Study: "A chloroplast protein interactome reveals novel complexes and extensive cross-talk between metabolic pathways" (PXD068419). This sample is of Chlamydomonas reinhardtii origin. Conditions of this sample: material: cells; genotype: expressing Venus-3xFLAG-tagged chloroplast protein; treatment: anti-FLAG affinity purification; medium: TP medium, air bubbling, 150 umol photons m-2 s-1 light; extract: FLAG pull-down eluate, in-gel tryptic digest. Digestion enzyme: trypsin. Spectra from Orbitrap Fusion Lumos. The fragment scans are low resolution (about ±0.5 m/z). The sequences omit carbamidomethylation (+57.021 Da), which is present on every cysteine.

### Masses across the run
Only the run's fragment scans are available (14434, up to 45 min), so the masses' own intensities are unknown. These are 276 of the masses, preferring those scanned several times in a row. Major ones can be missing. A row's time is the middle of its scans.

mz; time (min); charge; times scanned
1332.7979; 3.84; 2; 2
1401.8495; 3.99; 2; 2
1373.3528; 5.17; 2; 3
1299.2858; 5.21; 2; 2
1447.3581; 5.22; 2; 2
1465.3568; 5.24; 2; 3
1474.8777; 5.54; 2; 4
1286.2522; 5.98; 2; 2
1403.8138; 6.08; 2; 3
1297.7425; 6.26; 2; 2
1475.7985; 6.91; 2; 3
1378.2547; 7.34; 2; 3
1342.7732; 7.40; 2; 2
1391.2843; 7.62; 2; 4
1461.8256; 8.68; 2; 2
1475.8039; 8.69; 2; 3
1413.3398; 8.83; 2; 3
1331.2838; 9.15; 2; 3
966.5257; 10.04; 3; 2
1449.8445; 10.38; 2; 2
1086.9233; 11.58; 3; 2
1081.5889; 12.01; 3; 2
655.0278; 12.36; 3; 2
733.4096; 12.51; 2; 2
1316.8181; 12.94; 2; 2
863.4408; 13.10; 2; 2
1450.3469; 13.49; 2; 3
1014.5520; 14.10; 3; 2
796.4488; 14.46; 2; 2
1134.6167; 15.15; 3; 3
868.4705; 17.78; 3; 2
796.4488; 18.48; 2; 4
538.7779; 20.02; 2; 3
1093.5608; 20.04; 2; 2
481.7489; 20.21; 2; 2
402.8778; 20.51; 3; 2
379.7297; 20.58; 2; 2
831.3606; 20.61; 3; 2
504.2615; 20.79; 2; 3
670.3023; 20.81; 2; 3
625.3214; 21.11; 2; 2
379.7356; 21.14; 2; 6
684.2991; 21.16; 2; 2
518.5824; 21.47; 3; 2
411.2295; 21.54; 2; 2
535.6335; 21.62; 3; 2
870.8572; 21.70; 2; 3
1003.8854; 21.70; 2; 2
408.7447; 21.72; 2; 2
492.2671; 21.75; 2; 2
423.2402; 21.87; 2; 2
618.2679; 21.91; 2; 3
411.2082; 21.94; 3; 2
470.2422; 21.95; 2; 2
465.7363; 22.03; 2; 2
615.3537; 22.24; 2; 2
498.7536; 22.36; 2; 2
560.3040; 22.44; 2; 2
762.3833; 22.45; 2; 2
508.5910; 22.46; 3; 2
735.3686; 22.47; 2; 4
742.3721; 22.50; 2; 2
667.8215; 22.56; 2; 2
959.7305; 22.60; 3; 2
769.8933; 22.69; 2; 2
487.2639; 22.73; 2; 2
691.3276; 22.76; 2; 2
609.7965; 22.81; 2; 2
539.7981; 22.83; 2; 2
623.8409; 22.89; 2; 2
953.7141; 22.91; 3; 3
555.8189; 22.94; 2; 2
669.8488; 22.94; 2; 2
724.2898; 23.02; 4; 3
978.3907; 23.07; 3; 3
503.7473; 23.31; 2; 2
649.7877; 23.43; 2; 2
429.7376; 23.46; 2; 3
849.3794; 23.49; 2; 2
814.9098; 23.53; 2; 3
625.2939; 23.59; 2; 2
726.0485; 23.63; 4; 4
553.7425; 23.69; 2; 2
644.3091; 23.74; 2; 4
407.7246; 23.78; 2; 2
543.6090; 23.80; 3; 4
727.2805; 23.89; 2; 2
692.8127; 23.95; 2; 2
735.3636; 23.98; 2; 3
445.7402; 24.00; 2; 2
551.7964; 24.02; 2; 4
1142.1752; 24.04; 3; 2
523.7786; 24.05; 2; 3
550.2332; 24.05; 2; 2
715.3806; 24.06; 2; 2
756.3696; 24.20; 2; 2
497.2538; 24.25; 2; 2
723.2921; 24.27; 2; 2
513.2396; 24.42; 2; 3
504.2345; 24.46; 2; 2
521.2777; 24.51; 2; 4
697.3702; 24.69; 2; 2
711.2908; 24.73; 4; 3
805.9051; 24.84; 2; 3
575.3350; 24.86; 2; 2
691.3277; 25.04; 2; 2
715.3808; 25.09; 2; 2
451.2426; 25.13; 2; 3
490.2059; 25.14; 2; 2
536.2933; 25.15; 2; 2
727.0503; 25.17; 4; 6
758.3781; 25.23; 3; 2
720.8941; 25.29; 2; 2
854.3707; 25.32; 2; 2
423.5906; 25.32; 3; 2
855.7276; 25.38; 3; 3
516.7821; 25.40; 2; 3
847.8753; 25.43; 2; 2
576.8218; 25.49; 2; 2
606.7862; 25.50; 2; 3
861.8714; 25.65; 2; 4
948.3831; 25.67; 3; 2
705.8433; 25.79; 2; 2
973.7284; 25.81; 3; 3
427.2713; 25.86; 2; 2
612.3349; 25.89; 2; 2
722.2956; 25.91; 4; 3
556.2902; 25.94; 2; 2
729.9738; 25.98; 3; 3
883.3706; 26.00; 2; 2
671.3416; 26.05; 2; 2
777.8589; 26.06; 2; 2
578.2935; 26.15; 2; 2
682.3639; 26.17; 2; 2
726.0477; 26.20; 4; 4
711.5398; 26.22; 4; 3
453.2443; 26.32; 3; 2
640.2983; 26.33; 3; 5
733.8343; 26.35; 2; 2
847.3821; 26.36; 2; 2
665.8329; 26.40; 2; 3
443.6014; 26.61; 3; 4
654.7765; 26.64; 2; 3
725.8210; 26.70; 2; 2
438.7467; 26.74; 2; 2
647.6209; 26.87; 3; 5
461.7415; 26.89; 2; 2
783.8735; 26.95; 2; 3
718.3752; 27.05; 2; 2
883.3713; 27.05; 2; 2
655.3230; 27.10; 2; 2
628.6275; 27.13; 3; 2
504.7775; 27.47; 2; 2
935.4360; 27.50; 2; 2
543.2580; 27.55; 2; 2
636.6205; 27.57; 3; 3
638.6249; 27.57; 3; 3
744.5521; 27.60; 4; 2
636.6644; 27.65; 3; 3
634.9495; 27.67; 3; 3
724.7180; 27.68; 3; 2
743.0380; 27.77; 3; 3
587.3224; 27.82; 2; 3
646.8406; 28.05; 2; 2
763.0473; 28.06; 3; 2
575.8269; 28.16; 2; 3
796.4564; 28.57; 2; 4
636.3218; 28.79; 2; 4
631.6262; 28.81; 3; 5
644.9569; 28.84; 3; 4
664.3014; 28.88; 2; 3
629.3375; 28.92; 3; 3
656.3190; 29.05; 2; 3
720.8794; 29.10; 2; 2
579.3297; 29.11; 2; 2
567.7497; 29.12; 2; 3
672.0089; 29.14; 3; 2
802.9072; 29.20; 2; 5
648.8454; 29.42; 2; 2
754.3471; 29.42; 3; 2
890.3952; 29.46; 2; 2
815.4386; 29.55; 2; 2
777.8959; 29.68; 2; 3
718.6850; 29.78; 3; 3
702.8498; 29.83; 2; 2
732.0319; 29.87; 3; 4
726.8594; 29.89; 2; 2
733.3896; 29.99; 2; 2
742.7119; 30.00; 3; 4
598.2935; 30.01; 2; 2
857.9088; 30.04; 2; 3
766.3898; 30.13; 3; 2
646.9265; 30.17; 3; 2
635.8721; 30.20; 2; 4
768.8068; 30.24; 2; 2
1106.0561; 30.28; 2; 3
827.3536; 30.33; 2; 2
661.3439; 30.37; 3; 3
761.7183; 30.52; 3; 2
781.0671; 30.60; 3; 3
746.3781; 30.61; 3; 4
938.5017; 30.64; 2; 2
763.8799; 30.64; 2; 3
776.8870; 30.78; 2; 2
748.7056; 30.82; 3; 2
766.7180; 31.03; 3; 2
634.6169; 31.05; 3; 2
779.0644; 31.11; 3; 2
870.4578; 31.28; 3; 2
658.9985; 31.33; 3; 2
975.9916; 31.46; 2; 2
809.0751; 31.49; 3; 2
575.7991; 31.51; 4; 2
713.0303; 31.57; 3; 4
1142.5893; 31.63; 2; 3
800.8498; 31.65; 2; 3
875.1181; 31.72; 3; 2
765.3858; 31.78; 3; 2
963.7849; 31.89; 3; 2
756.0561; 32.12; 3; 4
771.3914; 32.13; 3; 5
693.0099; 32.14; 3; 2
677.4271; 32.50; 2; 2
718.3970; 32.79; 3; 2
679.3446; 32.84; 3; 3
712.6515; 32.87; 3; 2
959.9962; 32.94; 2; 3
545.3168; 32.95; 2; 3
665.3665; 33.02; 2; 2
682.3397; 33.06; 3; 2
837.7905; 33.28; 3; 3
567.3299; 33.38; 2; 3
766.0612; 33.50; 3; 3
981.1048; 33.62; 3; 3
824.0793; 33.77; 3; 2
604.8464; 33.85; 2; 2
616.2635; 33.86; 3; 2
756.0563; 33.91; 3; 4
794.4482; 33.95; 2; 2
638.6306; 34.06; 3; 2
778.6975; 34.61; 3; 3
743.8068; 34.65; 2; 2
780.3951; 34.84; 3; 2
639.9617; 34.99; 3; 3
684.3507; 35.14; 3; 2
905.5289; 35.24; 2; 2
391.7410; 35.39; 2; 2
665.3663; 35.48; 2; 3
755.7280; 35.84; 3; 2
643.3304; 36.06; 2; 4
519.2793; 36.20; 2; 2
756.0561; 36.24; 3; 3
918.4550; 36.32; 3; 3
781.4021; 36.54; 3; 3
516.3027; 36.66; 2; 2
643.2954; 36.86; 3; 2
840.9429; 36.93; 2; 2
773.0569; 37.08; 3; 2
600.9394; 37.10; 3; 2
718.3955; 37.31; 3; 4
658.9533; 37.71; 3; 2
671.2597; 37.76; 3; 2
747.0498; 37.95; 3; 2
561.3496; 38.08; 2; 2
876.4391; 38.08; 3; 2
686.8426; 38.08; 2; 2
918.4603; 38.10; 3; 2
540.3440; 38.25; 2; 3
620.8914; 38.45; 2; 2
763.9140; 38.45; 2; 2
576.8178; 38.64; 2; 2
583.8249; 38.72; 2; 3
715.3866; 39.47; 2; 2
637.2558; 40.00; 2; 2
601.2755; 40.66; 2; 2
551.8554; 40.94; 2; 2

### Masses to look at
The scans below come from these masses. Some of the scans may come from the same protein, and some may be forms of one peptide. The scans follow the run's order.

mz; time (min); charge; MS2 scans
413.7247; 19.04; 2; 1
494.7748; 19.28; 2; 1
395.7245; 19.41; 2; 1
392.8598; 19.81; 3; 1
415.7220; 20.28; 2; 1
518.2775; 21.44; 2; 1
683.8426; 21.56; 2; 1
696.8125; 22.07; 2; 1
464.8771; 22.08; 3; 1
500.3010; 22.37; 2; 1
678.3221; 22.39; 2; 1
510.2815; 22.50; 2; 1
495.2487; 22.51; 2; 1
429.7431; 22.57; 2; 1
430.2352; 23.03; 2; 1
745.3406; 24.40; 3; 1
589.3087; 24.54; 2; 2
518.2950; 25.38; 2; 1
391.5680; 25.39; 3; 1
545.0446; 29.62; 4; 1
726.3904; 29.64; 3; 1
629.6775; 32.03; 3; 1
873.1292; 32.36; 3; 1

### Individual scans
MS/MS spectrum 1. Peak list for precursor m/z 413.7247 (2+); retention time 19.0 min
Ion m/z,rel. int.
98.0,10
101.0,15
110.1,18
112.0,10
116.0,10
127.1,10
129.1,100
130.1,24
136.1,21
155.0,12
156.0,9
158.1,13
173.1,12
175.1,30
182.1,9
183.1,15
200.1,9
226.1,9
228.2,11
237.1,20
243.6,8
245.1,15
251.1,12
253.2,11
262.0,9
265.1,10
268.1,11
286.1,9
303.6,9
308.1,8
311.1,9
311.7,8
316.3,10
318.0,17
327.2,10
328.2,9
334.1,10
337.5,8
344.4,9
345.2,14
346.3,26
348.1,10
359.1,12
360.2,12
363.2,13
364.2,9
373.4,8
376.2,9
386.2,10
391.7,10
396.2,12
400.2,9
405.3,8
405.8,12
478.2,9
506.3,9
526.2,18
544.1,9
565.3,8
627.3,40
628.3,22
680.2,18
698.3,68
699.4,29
Fragment matches: 698.3 y6, 627.3 y5, 175.1 y1, 699.4 y6 iso1, 136.1 Y immonium, 526.2 y4, 101.0 a1, 183.1 b2-NH3, 158.1 y1-NH3, 363.2 y3, 182.1 b2-H2O, 200.1 b2, 565.3 b5
Candidates, best first: {"KATYTSR": 0.99}
From: Uncharacterized protein (CHLRE_06g300800v5, A8INR7)

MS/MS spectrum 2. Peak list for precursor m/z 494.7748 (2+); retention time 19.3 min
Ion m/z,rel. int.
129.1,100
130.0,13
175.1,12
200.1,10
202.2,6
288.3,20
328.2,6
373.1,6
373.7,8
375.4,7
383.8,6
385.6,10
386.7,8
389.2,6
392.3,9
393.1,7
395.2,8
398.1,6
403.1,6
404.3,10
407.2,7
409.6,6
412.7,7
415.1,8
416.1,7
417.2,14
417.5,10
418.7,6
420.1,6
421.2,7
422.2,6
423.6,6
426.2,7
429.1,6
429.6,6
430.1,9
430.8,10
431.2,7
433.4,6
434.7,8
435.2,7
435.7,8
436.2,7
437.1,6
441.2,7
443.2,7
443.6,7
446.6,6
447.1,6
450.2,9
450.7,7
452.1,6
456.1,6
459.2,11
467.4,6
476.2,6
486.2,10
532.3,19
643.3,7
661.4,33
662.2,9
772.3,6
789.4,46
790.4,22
Fragment matches: 789.4 y6, 661.4 y5, 790.4 y6 iso1, 288.3 y2, 532.3 y4, 417.2 y3, 175.1 y1, 459.2 y7++, 200.1 b2, 662.2 y5 iso1, 450.2 y7-H2O++, 395.2 y6++, 643.3 y5-H2O, 328.2 b3
Candidates, best first: {"AKKEDEIR": 0.99}
From: Large ribosomal subunit protein bL9c (CHLRE_12g556050v5, A0A2K3D5T7)

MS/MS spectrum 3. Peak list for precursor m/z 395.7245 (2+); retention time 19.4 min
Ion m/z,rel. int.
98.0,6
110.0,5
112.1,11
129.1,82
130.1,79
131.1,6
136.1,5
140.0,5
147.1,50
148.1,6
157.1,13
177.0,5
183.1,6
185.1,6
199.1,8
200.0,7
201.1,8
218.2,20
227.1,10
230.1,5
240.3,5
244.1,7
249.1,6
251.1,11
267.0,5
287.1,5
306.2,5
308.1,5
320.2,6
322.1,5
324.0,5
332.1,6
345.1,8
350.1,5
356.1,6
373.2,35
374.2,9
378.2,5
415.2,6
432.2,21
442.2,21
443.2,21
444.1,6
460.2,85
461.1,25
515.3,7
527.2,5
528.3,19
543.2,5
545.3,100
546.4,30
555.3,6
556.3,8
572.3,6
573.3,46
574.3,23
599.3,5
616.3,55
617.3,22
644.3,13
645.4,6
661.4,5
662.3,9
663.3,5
Fragment matches: 460.2 b4, 129.1 a1, 147.1 y1, 573.3 b5, 373.2 b3, 461.1 b4 iso1, 574.3 b5 iso1, 432.2 a4, 443.2 b4-NH3, 442.2 b4-H2O, 218.2 y2, 644.3 b6, 227.1 b2-NH3, 374.2 b3 iso1, 345.1 a3, 556.3 b5-NH3, 244.1 b2, 356.1 b3-NH3, 444.1 b4-NH3 iso1, 555.3 b5-H2O, 645.4 b6 iso1
Candidates, best first: {"RSESLAK": 0.90}
From: 40S ribosomal protein S6 (CHLRE_09g400650v5, A8J1G8)

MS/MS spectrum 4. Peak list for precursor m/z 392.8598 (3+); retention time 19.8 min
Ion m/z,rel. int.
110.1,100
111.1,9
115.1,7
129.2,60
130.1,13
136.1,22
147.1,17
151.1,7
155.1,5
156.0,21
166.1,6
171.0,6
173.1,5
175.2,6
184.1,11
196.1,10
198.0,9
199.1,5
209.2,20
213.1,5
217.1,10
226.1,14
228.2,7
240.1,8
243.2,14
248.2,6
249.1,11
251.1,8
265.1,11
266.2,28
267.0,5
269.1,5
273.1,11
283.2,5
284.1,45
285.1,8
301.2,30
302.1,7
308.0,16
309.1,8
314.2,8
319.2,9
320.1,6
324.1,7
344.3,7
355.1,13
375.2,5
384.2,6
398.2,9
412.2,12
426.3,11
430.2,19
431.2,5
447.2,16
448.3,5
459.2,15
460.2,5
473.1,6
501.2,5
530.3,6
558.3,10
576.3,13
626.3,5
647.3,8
Fragment matches: 110.1 H immonium, 129.2 y1-H2O, 284.1 y2, 301.2 b6++, 136.1 Y immonium, 430.2 y3-NH3, 147.1 y1, 447.2 y3, 459.2 b4, 243.2 b2, 226.1 b2-NH3, 576.3 y4, 647.3 y5, 324.1 y5++, 530.3 b5, 460.2 b4 iso1, 448.3 y3 iso1
Candidates, best first: {"NKTDAAEYHK": 0.99}
From: 40S ribosomal protein S6 (CHLRE_09g400650v5, A8J1G8)

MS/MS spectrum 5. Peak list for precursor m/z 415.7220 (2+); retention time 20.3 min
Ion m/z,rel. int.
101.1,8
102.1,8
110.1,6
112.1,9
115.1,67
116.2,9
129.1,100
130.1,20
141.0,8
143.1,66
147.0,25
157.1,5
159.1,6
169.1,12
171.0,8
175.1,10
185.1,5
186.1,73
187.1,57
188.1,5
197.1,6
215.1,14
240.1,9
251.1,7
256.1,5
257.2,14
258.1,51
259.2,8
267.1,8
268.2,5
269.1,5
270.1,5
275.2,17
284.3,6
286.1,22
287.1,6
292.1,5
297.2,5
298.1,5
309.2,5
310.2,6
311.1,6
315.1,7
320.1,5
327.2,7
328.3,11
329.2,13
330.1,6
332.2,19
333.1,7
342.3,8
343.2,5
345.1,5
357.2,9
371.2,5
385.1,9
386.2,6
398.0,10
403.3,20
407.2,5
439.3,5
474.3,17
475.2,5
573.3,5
Fragment matches: 129.1 y1-H2O, 115.1 a2, 143.1 b2, 258.1 b3, 147.0 y1, 403.3 y4, 332.2 y3, 275.2 y2, 474.3 y5, 257.2 y2-H2O, 329.2 a4, 357.2 b4, 240.1 b3-H2O, 315.1 y3-NH3, 573.3 y6, 475.2 y5 iso1
Candidates, best first: {"AADVAAGKQ": 0.95}
From: Uncharacterized protein (CHLRE_17g734450v5, A8IW44)

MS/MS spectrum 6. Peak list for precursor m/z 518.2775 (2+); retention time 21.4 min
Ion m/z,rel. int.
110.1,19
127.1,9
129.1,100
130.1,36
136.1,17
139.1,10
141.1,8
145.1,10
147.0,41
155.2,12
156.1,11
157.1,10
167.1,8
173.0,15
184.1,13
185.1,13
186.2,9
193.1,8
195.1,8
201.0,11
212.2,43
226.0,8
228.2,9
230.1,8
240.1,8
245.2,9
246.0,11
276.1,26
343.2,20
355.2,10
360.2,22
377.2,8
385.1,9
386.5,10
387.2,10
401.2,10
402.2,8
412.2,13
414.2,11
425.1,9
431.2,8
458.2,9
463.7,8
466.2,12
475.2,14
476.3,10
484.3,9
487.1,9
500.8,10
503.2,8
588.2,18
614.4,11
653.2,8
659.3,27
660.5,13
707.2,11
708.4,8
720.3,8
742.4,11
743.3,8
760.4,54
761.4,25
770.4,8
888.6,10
Fragment matches: 129.1 y1-H2O, 760.4 y7, 147.0 y1, 659.3 y6, 276.1 b2, 761.4 y7 iso1, 360.2 y3, 588.2 y5, 475.2 y4, 660.5 y6 iso1, 246.0 y2, 742.4 y7-H2O, 888.6 y8, 228.2 y2-H2O, 458.2 y4-NH3, 431.2 b4-NH3, 377.2 b3
Candidates, best first: {"M[Oxidation]KTAIDNVK": 0.99}
From: FAS1 domain-containing protein (CHLRE_09g394200v5, A0A2K3DDA0)

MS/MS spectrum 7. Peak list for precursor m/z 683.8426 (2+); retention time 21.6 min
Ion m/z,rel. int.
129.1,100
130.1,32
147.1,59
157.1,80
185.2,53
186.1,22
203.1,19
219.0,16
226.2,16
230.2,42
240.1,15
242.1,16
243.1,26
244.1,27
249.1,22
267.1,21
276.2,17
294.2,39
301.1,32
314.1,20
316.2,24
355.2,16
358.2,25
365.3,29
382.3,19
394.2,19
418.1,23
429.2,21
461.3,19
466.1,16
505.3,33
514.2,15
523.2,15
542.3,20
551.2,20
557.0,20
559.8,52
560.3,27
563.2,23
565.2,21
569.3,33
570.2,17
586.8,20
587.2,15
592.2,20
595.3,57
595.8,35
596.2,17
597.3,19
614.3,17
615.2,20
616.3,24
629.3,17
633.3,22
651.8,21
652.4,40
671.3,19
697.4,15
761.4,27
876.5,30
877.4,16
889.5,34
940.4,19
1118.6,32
Fragment matches: 129.1 y1-H2O, 157.1 a2, 147.1 y1, 185.2 b2, 652.4 b7-H2O, 294.2 y2, 569.3 y5, 365.3 y3, 551.2 y5-H2O, 542.3 b6, 940.4 y8, 276.2 y2-H2O, 242.1 b3, 697.4 y6
Candidates, best first: {"IAGGQDKQGFAM[Oxidation]K": 0.99}
From: 40S ribosomal protein S6 (CHLRE_09g400650v5, A8J1G8)

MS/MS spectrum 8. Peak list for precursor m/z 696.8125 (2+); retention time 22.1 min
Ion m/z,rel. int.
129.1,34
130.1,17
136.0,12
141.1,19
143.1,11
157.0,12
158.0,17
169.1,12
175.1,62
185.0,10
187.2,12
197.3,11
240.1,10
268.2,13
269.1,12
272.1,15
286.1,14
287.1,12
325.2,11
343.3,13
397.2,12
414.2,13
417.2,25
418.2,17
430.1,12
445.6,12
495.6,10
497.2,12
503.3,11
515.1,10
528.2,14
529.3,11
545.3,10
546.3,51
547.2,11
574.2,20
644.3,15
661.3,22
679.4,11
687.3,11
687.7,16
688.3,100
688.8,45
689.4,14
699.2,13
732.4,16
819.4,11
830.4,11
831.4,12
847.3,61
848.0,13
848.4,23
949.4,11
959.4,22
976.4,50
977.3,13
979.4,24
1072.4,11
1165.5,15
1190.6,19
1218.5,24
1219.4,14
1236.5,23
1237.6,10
Fragment matches: 175.1 y1, 847.3 b8, 546.3 y4, 976.4 b9, 129.1 a1, 417.2 y3, 1218.5 b11, 979.4 y8, 1236.5 y11, 959.4 b9-NH3, 661.3 y5 or b6, 574.2 b5, 687.7 prec-H2O++, 732.4 y6, 1165.5 y10, 644.3 y5-NH3 or b6-NH3, 1219.4 b11 iso1, 977.3 b9 iso1, 268.2 b3-NH3, 414.2 b4, 157.0 y1-H2O, 397.2 b4-NH3, 830.4 b8-NH3, 819.4 y7, 1072.4 b10-NH3, 547.2 y4 iso1, 1237.6 y11 iso1
Candidates, best first: {"RAGECSADELER": 0.99}
From: a variant or close relative of Small ribosomal subunit protein uS13 (RPS18, P49202)

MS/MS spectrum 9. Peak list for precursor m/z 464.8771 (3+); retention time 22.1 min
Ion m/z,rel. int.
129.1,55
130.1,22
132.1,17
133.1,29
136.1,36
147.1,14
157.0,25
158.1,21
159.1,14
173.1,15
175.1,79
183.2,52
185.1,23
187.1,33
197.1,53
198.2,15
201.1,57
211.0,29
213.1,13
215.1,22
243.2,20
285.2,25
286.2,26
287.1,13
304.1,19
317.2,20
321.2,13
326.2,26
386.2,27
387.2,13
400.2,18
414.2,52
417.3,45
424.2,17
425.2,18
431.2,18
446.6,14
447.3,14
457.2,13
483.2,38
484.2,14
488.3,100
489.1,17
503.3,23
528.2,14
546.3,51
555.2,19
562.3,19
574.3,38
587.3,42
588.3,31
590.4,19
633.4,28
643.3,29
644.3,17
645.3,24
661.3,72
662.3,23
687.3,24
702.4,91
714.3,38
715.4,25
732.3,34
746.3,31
The same neutral mass as scan 8, in a different charge state and at about the same time. The peaks in common include that scan's b4, b5, y1, y3 and y4.
Fragment matches: 175.1 y1, 661.3 y5 or b6, 129.1 a1, 414.2 b4, 546.3 y4, 417.3 y3, 574.3 b5, 732.3 b7 or y6, 643.3 y5-H2O or b6-H2O, 386.2 a4, 286.2 y2-H2O, 285.2 b3, 304.1 y2, 400.2 y3-NH3, 424.2 b8++, 528.2 y4-H2O
Candidates, best first: {"RAGECSADELER": 0.99}
From: a variant or close relative of Small ribosomal subunit protein uS13 (RPS18, P49202)

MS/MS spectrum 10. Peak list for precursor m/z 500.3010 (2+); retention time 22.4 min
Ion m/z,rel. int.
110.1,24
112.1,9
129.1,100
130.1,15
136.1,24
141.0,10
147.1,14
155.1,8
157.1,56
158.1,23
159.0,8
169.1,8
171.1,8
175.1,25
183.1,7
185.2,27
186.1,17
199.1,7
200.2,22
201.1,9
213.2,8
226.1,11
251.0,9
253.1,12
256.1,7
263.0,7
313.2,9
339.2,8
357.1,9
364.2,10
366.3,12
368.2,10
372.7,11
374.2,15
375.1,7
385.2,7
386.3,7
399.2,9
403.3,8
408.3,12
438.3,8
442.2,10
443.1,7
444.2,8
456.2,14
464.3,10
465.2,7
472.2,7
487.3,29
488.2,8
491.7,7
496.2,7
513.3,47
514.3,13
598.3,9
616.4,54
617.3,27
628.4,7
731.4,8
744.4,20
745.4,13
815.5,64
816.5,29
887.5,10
Fragment matches: 815.5 y7, 157.1 a2 or y1-H2O, 616.4 y5, 513.3 b5, 816.5 y7 iso1, 487.3 y4, 185.2 b2, 617.3 y5 iso1, 175.1 y1, 744.4 y6, 374.2 y3, 745.4 y6 iso1, 514.3 b5 iso1, 366.3 b4-H2O, 408.3 y7++, 372.7 y6++, 598.3 y5-H2O, 488.2 y4 iso1, 496.2 b5-NH3, 256.1 b3
Candidates, best first: {"AIAKELAQR": 0.99}
From: 60S ribosomal protein L7a (CHLRE_12g529651v5, A0A2K3D4Q4)

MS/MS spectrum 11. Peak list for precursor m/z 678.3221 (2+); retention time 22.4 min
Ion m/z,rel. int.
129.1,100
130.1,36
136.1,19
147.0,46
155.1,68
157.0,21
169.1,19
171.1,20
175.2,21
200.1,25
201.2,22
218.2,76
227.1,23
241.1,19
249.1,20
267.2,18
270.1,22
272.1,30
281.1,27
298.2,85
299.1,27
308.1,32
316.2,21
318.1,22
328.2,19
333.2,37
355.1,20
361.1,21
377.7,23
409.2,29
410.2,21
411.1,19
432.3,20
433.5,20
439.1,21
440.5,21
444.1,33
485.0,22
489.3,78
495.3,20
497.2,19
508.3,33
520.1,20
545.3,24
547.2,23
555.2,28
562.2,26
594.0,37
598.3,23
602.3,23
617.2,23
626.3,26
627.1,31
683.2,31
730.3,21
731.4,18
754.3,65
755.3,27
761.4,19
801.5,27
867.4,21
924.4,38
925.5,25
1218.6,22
Fragment matches: 129.1 y1-H2O, 298.2 b2, 489.3 y5, 218.2 y2, 754.3 b7, 147.0 y1, 924.4 b9, 333.2 y3, 683.2 b6, 409.2 b3-H2O, 555.2 b4, 801.5 y9, 755.3 b7 iso1, 626.3 b5, 925.5 b9 iso1, 200.1 y2-H2O, 598.3 a5, 602.3 y6, 377.7 b7++, 1218.6 y12, 270.1 a2, 867.4 b8, 316.2 y3-NH3, 730.3 y8, 432.3 y4
Candidates, best first: {"HCEQAGAIGVDAK": 0.99}
From: Large ribosomal subunit protein uL1 (RPL10A, Q9SW75)

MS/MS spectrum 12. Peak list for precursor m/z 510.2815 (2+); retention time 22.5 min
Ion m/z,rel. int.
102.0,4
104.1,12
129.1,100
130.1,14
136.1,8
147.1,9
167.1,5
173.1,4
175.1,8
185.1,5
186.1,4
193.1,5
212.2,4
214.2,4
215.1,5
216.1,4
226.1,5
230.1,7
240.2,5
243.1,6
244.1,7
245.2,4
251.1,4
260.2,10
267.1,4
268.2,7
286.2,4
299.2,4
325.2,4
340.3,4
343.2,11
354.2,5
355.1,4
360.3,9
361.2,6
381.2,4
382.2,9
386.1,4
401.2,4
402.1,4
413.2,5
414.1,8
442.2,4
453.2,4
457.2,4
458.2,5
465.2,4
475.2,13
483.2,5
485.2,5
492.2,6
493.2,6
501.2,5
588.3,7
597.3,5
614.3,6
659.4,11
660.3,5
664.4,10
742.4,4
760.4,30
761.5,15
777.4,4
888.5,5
Relative to scan 6, this peptide measures about 15.99 Da lighter. Shared peaks include scan 6's y1, y3, y4, y5, y6, y7 and y8. Moved by the same mass: that scan's b2 to 260.2.
Fragment matches: 129.1 y1-H2O, 760.4 y7, 761.5 y7 iso1, 475.2 y4, 343.2 b3-H2O or y3-NH3, 659.4 y6, 260.2 b2, 147.1 y1, 360.3 y3, 414.1 b4-H2O, 588.3 y5, 243.1 b2-NH3, 458.2 y4-NH3, 660.3 b6, 888.5 y8, 742.4 y7-H2O, 457.2 y4-H2O
Candidates, best first: {"MKTAIDNVK": 0.99}
From: FAS1 domain-containing protein (CHLRE_09g394200v5, A0A2K3DDA0)

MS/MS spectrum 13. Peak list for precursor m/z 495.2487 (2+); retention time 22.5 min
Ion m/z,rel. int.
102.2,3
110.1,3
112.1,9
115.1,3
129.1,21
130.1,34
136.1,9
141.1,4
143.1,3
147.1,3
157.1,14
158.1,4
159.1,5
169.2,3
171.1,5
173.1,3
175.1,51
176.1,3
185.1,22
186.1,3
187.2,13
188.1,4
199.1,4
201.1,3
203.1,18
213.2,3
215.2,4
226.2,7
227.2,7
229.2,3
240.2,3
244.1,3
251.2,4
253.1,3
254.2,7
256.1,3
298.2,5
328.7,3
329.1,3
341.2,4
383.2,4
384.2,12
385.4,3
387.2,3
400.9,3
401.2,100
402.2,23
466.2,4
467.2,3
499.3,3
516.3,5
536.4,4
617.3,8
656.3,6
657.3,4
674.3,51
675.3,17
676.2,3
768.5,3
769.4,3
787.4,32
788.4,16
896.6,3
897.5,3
Fragment matches: 401.2 y3, 674.3 y6, 175.1 y1 or a2, 787.4 y7, 402.2 y3 iso1, 185.1 b2-H2O, 203.1 b2, 675.3 y6 iso1, 788.4 y7 iso1, 157.1 y1-H2O, 384.2 y3-NH3, 617.3 y5, 656.3 y6-H2O, 516.3 y4, 298.2 b3-H2O, 383.2 y3-H2O, 769.4 y7-H2O, 499.3 y4-NH3, 385.4 y3-NH3 iso1
Candidates, best first: {"TTLGTDPER": 0.99}
From: FAS1 domain-containing protein (CHLRE_09g394200v5, A0A2K3DDA0)

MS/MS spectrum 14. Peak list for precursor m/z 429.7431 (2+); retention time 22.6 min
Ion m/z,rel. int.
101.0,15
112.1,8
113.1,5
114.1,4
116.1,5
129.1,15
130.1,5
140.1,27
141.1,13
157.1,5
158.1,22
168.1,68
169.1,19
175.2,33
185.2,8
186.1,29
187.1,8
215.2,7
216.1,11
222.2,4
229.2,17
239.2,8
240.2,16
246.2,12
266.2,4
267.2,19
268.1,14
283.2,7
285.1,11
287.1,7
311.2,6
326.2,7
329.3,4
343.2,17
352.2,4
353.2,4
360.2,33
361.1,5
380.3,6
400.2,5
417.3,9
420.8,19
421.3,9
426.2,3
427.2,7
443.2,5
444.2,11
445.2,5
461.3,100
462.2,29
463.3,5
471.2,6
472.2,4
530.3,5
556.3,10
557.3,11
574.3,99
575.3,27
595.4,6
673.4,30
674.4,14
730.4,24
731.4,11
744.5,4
Fragment matches: 461.3 y4, 574.3 y5, 168.1 b2-H2O, 175.2 y1, 360.2 y3, 673.4 y6, 186.1 b2, 462.2 y4 iso1, 575.3 y5 iso1, 730.4 y7, 158.1 a2 or y1-NH3, 420.8 prec-H2O++, 267.2 b3-H2O, 343.2 y3-NH3, 229.2 y2-NH3, 101.0 a1, 674.4 y6 iso1, 246.2 y2, 731.4 y7 iso1, 557.3 y5-NH3, 285.1 b3, 556.3 y5-H2O, 380.3 b4-H2O, 595.4 b6-H2O, 443.2 y4-H2O, 361.1 y3 iso1, 157.1 y1-H2O
Candidates, best first: {"QGVLTNAR": 0.99}
From: 40S ribosomal protein S6 (CHLRE_09g400650v5, A8J1G8)

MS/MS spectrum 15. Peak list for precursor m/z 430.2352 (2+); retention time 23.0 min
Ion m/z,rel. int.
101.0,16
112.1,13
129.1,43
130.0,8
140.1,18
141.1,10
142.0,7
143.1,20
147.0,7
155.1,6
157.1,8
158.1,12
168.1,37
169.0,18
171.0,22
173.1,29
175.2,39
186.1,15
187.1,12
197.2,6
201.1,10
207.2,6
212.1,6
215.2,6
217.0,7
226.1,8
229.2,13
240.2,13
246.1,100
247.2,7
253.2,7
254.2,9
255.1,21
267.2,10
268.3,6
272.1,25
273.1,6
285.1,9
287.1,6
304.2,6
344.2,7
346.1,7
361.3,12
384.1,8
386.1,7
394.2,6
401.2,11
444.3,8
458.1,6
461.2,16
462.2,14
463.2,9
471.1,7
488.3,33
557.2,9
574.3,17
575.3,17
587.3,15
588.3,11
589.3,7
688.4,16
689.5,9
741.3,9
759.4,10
Relative to scan 14, this peptide measures about 0.98 Da heavier. Shared peaks include scan 14's b2, b3, y1 and y2.
Fragment matches: 246.1 y2, 175.2 y1, 168.1 b2-H2O, 575.3 y5, 101.0 a1, 186.1 b2, 462.2 y4, 229.2 y2-NH3, 361.3 y3, 158.1 a2 or y1-NH3, 267.2 b3-H2O, 285.1 b3, 157.1 y1-H2O, 444.3 y4-H2O, 344.2 y3-NH3
Candidates, best first: {"QGVLTN[Deamidated]AR": 0.99}
From: 40S ribosomal protein S6 (CHLRE_09g400650v5, A8J1G8)

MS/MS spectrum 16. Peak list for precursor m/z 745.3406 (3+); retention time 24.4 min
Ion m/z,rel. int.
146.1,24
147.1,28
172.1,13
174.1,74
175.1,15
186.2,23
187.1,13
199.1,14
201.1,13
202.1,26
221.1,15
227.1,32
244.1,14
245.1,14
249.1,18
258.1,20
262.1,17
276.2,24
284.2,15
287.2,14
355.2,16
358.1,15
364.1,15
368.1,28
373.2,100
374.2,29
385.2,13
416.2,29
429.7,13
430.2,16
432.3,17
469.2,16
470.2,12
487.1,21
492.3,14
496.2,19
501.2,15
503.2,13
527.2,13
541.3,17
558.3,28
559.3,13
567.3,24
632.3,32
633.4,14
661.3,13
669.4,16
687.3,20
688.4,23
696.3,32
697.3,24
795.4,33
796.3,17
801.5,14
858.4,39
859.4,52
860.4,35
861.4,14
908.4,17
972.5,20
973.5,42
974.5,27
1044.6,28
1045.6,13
Fragment matches: none made
Candidates, best first: none found

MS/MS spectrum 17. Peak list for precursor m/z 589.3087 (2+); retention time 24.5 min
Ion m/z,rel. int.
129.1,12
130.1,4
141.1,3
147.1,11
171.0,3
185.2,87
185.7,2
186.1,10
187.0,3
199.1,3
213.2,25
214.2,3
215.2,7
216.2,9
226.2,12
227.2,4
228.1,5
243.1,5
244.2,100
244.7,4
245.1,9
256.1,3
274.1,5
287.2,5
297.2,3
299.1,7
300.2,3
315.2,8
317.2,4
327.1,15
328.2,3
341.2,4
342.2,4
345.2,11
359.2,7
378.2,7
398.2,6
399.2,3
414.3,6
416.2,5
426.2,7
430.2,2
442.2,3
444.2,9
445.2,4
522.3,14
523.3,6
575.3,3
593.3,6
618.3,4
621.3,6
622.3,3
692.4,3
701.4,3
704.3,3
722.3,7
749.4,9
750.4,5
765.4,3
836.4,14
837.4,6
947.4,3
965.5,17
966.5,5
Fragment matches: 244.2 y2, 185.2 a2, 213.2 b2, 965.5 y9, 522.3 y4, 836.4 y8, 226.2 y2-H2O, 129.1 y1-H2O, 147.1 y1, 749.4 y7, 359.2 y3, 837.4 y8 iso1, 621.3 y5, 523.3 y4 iso1, 966.5 y9 iso1, 750.4 y7 iso1, 341.2 y3-H2O, 692.4 y6, 622.3 y5 iso1, 947.4 y9-H2O
Candidates, best first: {"VIESGAVYDPK": 0.99}
From: 60S acidic ribosomal protein P0 (CHLRE_12g520500v5, A8J5Z0)

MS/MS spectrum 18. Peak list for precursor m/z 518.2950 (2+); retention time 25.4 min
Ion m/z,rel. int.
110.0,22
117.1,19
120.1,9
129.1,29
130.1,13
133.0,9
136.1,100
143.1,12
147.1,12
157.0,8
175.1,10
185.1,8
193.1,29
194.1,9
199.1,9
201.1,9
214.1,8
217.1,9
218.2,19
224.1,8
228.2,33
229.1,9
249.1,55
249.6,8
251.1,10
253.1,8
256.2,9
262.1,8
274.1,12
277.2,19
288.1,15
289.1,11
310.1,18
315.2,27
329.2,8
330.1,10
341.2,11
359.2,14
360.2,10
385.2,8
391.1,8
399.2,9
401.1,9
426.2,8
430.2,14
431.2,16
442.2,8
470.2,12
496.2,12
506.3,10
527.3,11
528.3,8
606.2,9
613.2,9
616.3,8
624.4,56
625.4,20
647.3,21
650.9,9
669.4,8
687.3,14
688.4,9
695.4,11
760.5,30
Fragment matches: 624.4 y6, 228.2 b2, 129.1 y1-H2O, 315.2 y3, 625.4 y6 iso1, 218.2 y2, 430.2 y4, 147.1 y1, 527.3 y5, 341.2 b3, 695.4 y7, 201.1 y2-NH3
Candidates, best first: {"VQLAPPDPAK": 0.99}
From: Non-specific serine/threonine protein kinase (CHLRE_02g088750v5, A0A2K3E138)

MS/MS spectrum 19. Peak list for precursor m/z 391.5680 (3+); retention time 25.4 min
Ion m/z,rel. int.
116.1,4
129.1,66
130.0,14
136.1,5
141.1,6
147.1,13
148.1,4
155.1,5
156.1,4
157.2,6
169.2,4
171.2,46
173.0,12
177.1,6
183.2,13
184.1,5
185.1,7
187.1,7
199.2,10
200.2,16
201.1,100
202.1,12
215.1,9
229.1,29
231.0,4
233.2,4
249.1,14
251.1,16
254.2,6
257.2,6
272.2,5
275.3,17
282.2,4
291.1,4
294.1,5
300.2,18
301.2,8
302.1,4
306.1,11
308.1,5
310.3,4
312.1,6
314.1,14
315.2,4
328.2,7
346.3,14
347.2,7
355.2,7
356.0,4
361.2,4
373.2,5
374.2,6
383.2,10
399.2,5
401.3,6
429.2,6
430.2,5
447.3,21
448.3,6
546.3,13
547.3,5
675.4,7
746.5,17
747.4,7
Fragment matches: 129.1 y1-H2O, 171.2 a2, 447.3 y4, 275.3 y2, 746.5 y7, 346.3 y3, 314.1 b3, 147.1 y1, 546.3 y5, 183.2 y5+++, 199.2 b2, 747.4 y7 iso1, 675.4 y6, 328.2 y3-H2O, 448.3 y4 iso1, 257.2 y2-H2O, 547.3 y5 iso1
Candidates, best first: {"VVDLAEVTAKK": 0.99}
From: Glyceraldehyde-3-phosphate dehydrogenase A, chloroplastic (GAPA, P50362)

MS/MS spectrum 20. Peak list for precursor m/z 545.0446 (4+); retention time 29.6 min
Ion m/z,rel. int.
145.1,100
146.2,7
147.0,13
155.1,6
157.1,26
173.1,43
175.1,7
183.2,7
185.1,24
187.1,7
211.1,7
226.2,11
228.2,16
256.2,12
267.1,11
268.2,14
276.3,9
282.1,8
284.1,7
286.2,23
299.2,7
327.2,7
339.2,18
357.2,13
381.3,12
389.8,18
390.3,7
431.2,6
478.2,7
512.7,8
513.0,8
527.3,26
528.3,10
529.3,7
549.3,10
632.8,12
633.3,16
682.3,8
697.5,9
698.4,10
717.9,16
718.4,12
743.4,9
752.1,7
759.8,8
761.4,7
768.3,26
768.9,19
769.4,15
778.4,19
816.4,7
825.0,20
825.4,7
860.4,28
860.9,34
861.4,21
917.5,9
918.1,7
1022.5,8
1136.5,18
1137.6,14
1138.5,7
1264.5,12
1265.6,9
Fragment matches: 145.1 a2, 173.1 b2, 860.9 y15++, 768.3 y13++, 825.0 y14++, 778.4 y6, 389.8 y6++, 1136.5 y9, 717.9 y12++, 1137.6 y9 iso1, 147.0 y1, 1264.5 y10, 632.8 y10++, 917.5 y16++, 743.4 b8, 1265.6 y10 iso1, 1022.5 y8, 682.3 y11++, 529.3 b6, 327.2 b4-H2O, 761.4 y6-NH3, 183.2 y3++, 155.1 b2-H2O
Candidates, best first: {"TATALALTAVKNEDQREFAK": 0.99}
From: 60S ribosomal protein L7a (CHLRE_12g529651v5, A0A2K3D4Q4)

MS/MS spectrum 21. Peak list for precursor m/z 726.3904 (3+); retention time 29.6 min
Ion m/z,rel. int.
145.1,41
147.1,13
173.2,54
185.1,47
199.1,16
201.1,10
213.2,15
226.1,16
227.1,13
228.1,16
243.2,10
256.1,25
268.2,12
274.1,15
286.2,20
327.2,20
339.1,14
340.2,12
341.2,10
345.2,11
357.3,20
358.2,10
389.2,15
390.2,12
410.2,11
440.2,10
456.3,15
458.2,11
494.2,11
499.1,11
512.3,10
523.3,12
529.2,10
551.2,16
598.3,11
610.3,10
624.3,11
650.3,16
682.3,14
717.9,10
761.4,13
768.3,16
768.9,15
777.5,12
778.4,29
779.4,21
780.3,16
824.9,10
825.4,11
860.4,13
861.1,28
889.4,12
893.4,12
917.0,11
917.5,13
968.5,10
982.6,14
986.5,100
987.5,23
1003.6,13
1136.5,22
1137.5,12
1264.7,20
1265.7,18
Same neutral mass as scan 20, at another charge and at about the same time. The peaks in common include that scan's y6, y9, y10, y11++, y12++, y13++, y14++ and y16++.
Fragment matches: 173.2 b2, 145.1 a2, 778.4 y6, 256.1 b3-H2O, 1136.5 y9, 1264.7 y10, 327.2 b4-H2O, 1265.7 y10 iso1, 768.3 y13++, 650.3 y5, 274.1 b3, 682.3 y11++, 761.4 y6-NH3, 917.5 y16++, 860.4 y15++, 147.1 y1, 893.4 y7, 1137.5 y9 iso1, 458.2 b5, 494.2 y4, 345.2 b4, 440.2 b5-H2O, 529.2 b6, 824.9 y14++, 717.9 y12++, 201.1 y2-NH3
Candidates, best first: {"TATALALTAVKNEDQREFAK": 0.99}
From: 60S ribosomal protein L7a (CHLRE_12g529651v5, A0A2K3D4Q4)

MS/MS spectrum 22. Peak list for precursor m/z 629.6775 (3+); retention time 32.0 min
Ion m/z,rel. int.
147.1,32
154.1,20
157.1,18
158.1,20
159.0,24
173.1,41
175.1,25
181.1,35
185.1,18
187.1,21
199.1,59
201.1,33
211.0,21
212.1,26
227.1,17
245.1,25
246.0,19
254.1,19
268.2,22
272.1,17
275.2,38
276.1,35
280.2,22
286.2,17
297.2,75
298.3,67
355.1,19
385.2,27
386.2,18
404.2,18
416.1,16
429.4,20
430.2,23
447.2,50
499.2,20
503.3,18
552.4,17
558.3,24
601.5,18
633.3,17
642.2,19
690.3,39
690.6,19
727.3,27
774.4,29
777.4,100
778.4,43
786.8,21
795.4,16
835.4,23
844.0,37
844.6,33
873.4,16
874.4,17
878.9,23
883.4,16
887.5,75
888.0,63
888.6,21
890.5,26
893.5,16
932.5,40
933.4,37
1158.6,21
Fragment matches: 887.5 y17++, 297.2 b3-H2O, 173.1 a2, 275.2 y3, 844.0 y16++, 201.1 b2, 147.1 y1, 774.4 y8, 430.2 b4, 786.8 y15++, 642.2 b6, 404.2 y4, 503.3 y5, 873.4 y9, 416.1 y12+++
Candidates, best first: {"ISNDVLRESVSALVEGAK": 0.99}
From: Large ribosomal subunit protein uL1 (RPL10A, Q9SW75)

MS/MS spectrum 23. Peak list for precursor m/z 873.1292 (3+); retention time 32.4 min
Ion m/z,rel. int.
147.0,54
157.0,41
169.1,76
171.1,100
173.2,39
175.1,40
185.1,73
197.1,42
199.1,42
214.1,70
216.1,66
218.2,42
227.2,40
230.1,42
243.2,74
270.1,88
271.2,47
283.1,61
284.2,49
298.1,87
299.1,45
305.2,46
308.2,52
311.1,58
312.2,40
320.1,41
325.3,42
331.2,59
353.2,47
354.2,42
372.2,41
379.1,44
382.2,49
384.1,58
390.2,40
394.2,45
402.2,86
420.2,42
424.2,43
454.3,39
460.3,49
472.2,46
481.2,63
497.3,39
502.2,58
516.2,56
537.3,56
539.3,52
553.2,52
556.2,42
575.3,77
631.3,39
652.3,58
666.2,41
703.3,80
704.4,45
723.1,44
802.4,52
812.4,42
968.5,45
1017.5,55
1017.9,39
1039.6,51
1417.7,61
Fragment matches: 171.1 b2, 703.3 y6, 575.3 y5, 1417.7 y13, 331.2 y3, 652.3 y12++, 1017.5 y9, 147.0 y1, 802.4 y7, 460.3 y4, 704.4 y6 iso1, 968.5 y18++, 218.2 y2, 1017.9 y19++
Candidates, best first: {"GLLEGNVGIVFTN[Deamidated]GDLSQVKDEIAK": 0.85, "GLLEGNVGIVFTNGDLSQ[Deamidated]VKDEIAK": 0.10}
The fragments leave the site open.
From: 60S acidic ribosomal protein P0 (CHLRE_12g520500v5, A8J5Z0)

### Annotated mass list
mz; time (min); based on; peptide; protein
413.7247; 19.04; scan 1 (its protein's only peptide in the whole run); KATYTSR; Uncharacterized protein (A8INR7) (rests on one peptide)
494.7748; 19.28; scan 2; AKKEDEIR; Large ribosomal subunit protein bL9c (A0A2K3D5T7)
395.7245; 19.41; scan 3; RSESLAK; 40S ribosomal protein S6 (A8J1G8)
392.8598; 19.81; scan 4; NKTDAAEYHK; 40S ribosomal protein S6 (A8J1G8)
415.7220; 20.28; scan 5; AADVAAGKQ; Uncharacterized protein (A8IW44)
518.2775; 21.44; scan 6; M[Oxidation]KTAIDNVK; FAS1 domain-containing protein (A0A2K3DDA0)
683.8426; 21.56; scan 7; IAGGQDKQGFAM[Oxidation]K; 40S ribosomal protein S6 (A8J1G8)
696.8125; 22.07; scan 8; RAGECSADELER; a variant or close relative of RPS18
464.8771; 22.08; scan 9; RAGECSADELER; a variant or close relative of RPS18
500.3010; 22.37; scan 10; AIAKELAQR; 60S ribosomal protein L7a (A0A2K3D4Q4)
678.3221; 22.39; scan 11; HCEQAGAIGVDAK; RPL10A
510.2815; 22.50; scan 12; MKTAIDNVK; FAS1 domain-containing protein (A0A2K3DDA0)
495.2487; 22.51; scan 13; TTLGTDPER; FAS1 domain-containing protein (A0A2K3DDA0)
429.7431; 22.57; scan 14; QGVLTNAR; 40S ribosomal protein S6 (A8J1G8)
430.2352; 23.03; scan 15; QGVLTN[Deamidated]AR; 40S ribosomal protein S6 (A8J1G8)
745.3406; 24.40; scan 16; unassigned; -
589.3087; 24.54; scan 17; VIESGAVYDPK; 60S acidic ribosomal protein P0 (A8J5Z0)
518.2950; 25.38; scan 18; VQLAPPDPAK; Non-specific serine/threonine protein kinase (A0A2K3E138)
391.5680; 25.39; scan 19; VVDLAEVTAKK; GAPA
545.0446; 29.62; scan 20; TATALALTAVKNEDQREFAK; 60S ribosomal protein L7a (A0A2K3D4Q4)
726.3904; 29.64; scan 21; TATALALTAVKNEDQREFAK; 60S ribosomal protein L7a (A0A2K3D4Q4)
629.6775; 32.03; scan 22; ISNDVLRESVSALVEGAK; RPL10A
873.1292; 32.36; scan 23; GLLEGNVGIVFTN[Deamidated]GDLSQVKDEIAK (site uncertain); 60S acidic ribosomal protein P0 (A8J5Z0)

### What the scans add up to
- Scans 3, 4, 7, 14 and 15: 4 peptides of 40S ribosomal protein S6 (CHLRE_09g400650v5, A8J1G8). These scans cover residues 52-72, 206-215 and 228-234 of its 248 residues.
- Scans 6, 12 and 13: 2 peptides of FAS1 domain-containing protein (CHLRE_09g394200v5, A0A2K3DDA0). These scans cover residues 85-93 and 340-348 of its 1496 residues.
- Scans 10, 20 and 21: 2 peptides of 60S ribosomal protein L7a (CHLRE_12g529651v5, A0A2K3D4Q4). These scans cover residues 127-146 and 182-190 of its 193 residues.
- Scans 11 and 22: 2 peptides of Large ribosomal subunit protein uL1 (RPL10A, Q9SW75). These scans cover residues 4-21 and 71-83 of its 213 residues.
- Scans 17 and 23: 2 peptides of 60S acidic ribosomal protein P0 (CHLRE_12g520500v5, A8J5Z0). These scans cover residues 88-112 and 200-210 of its 320 residues.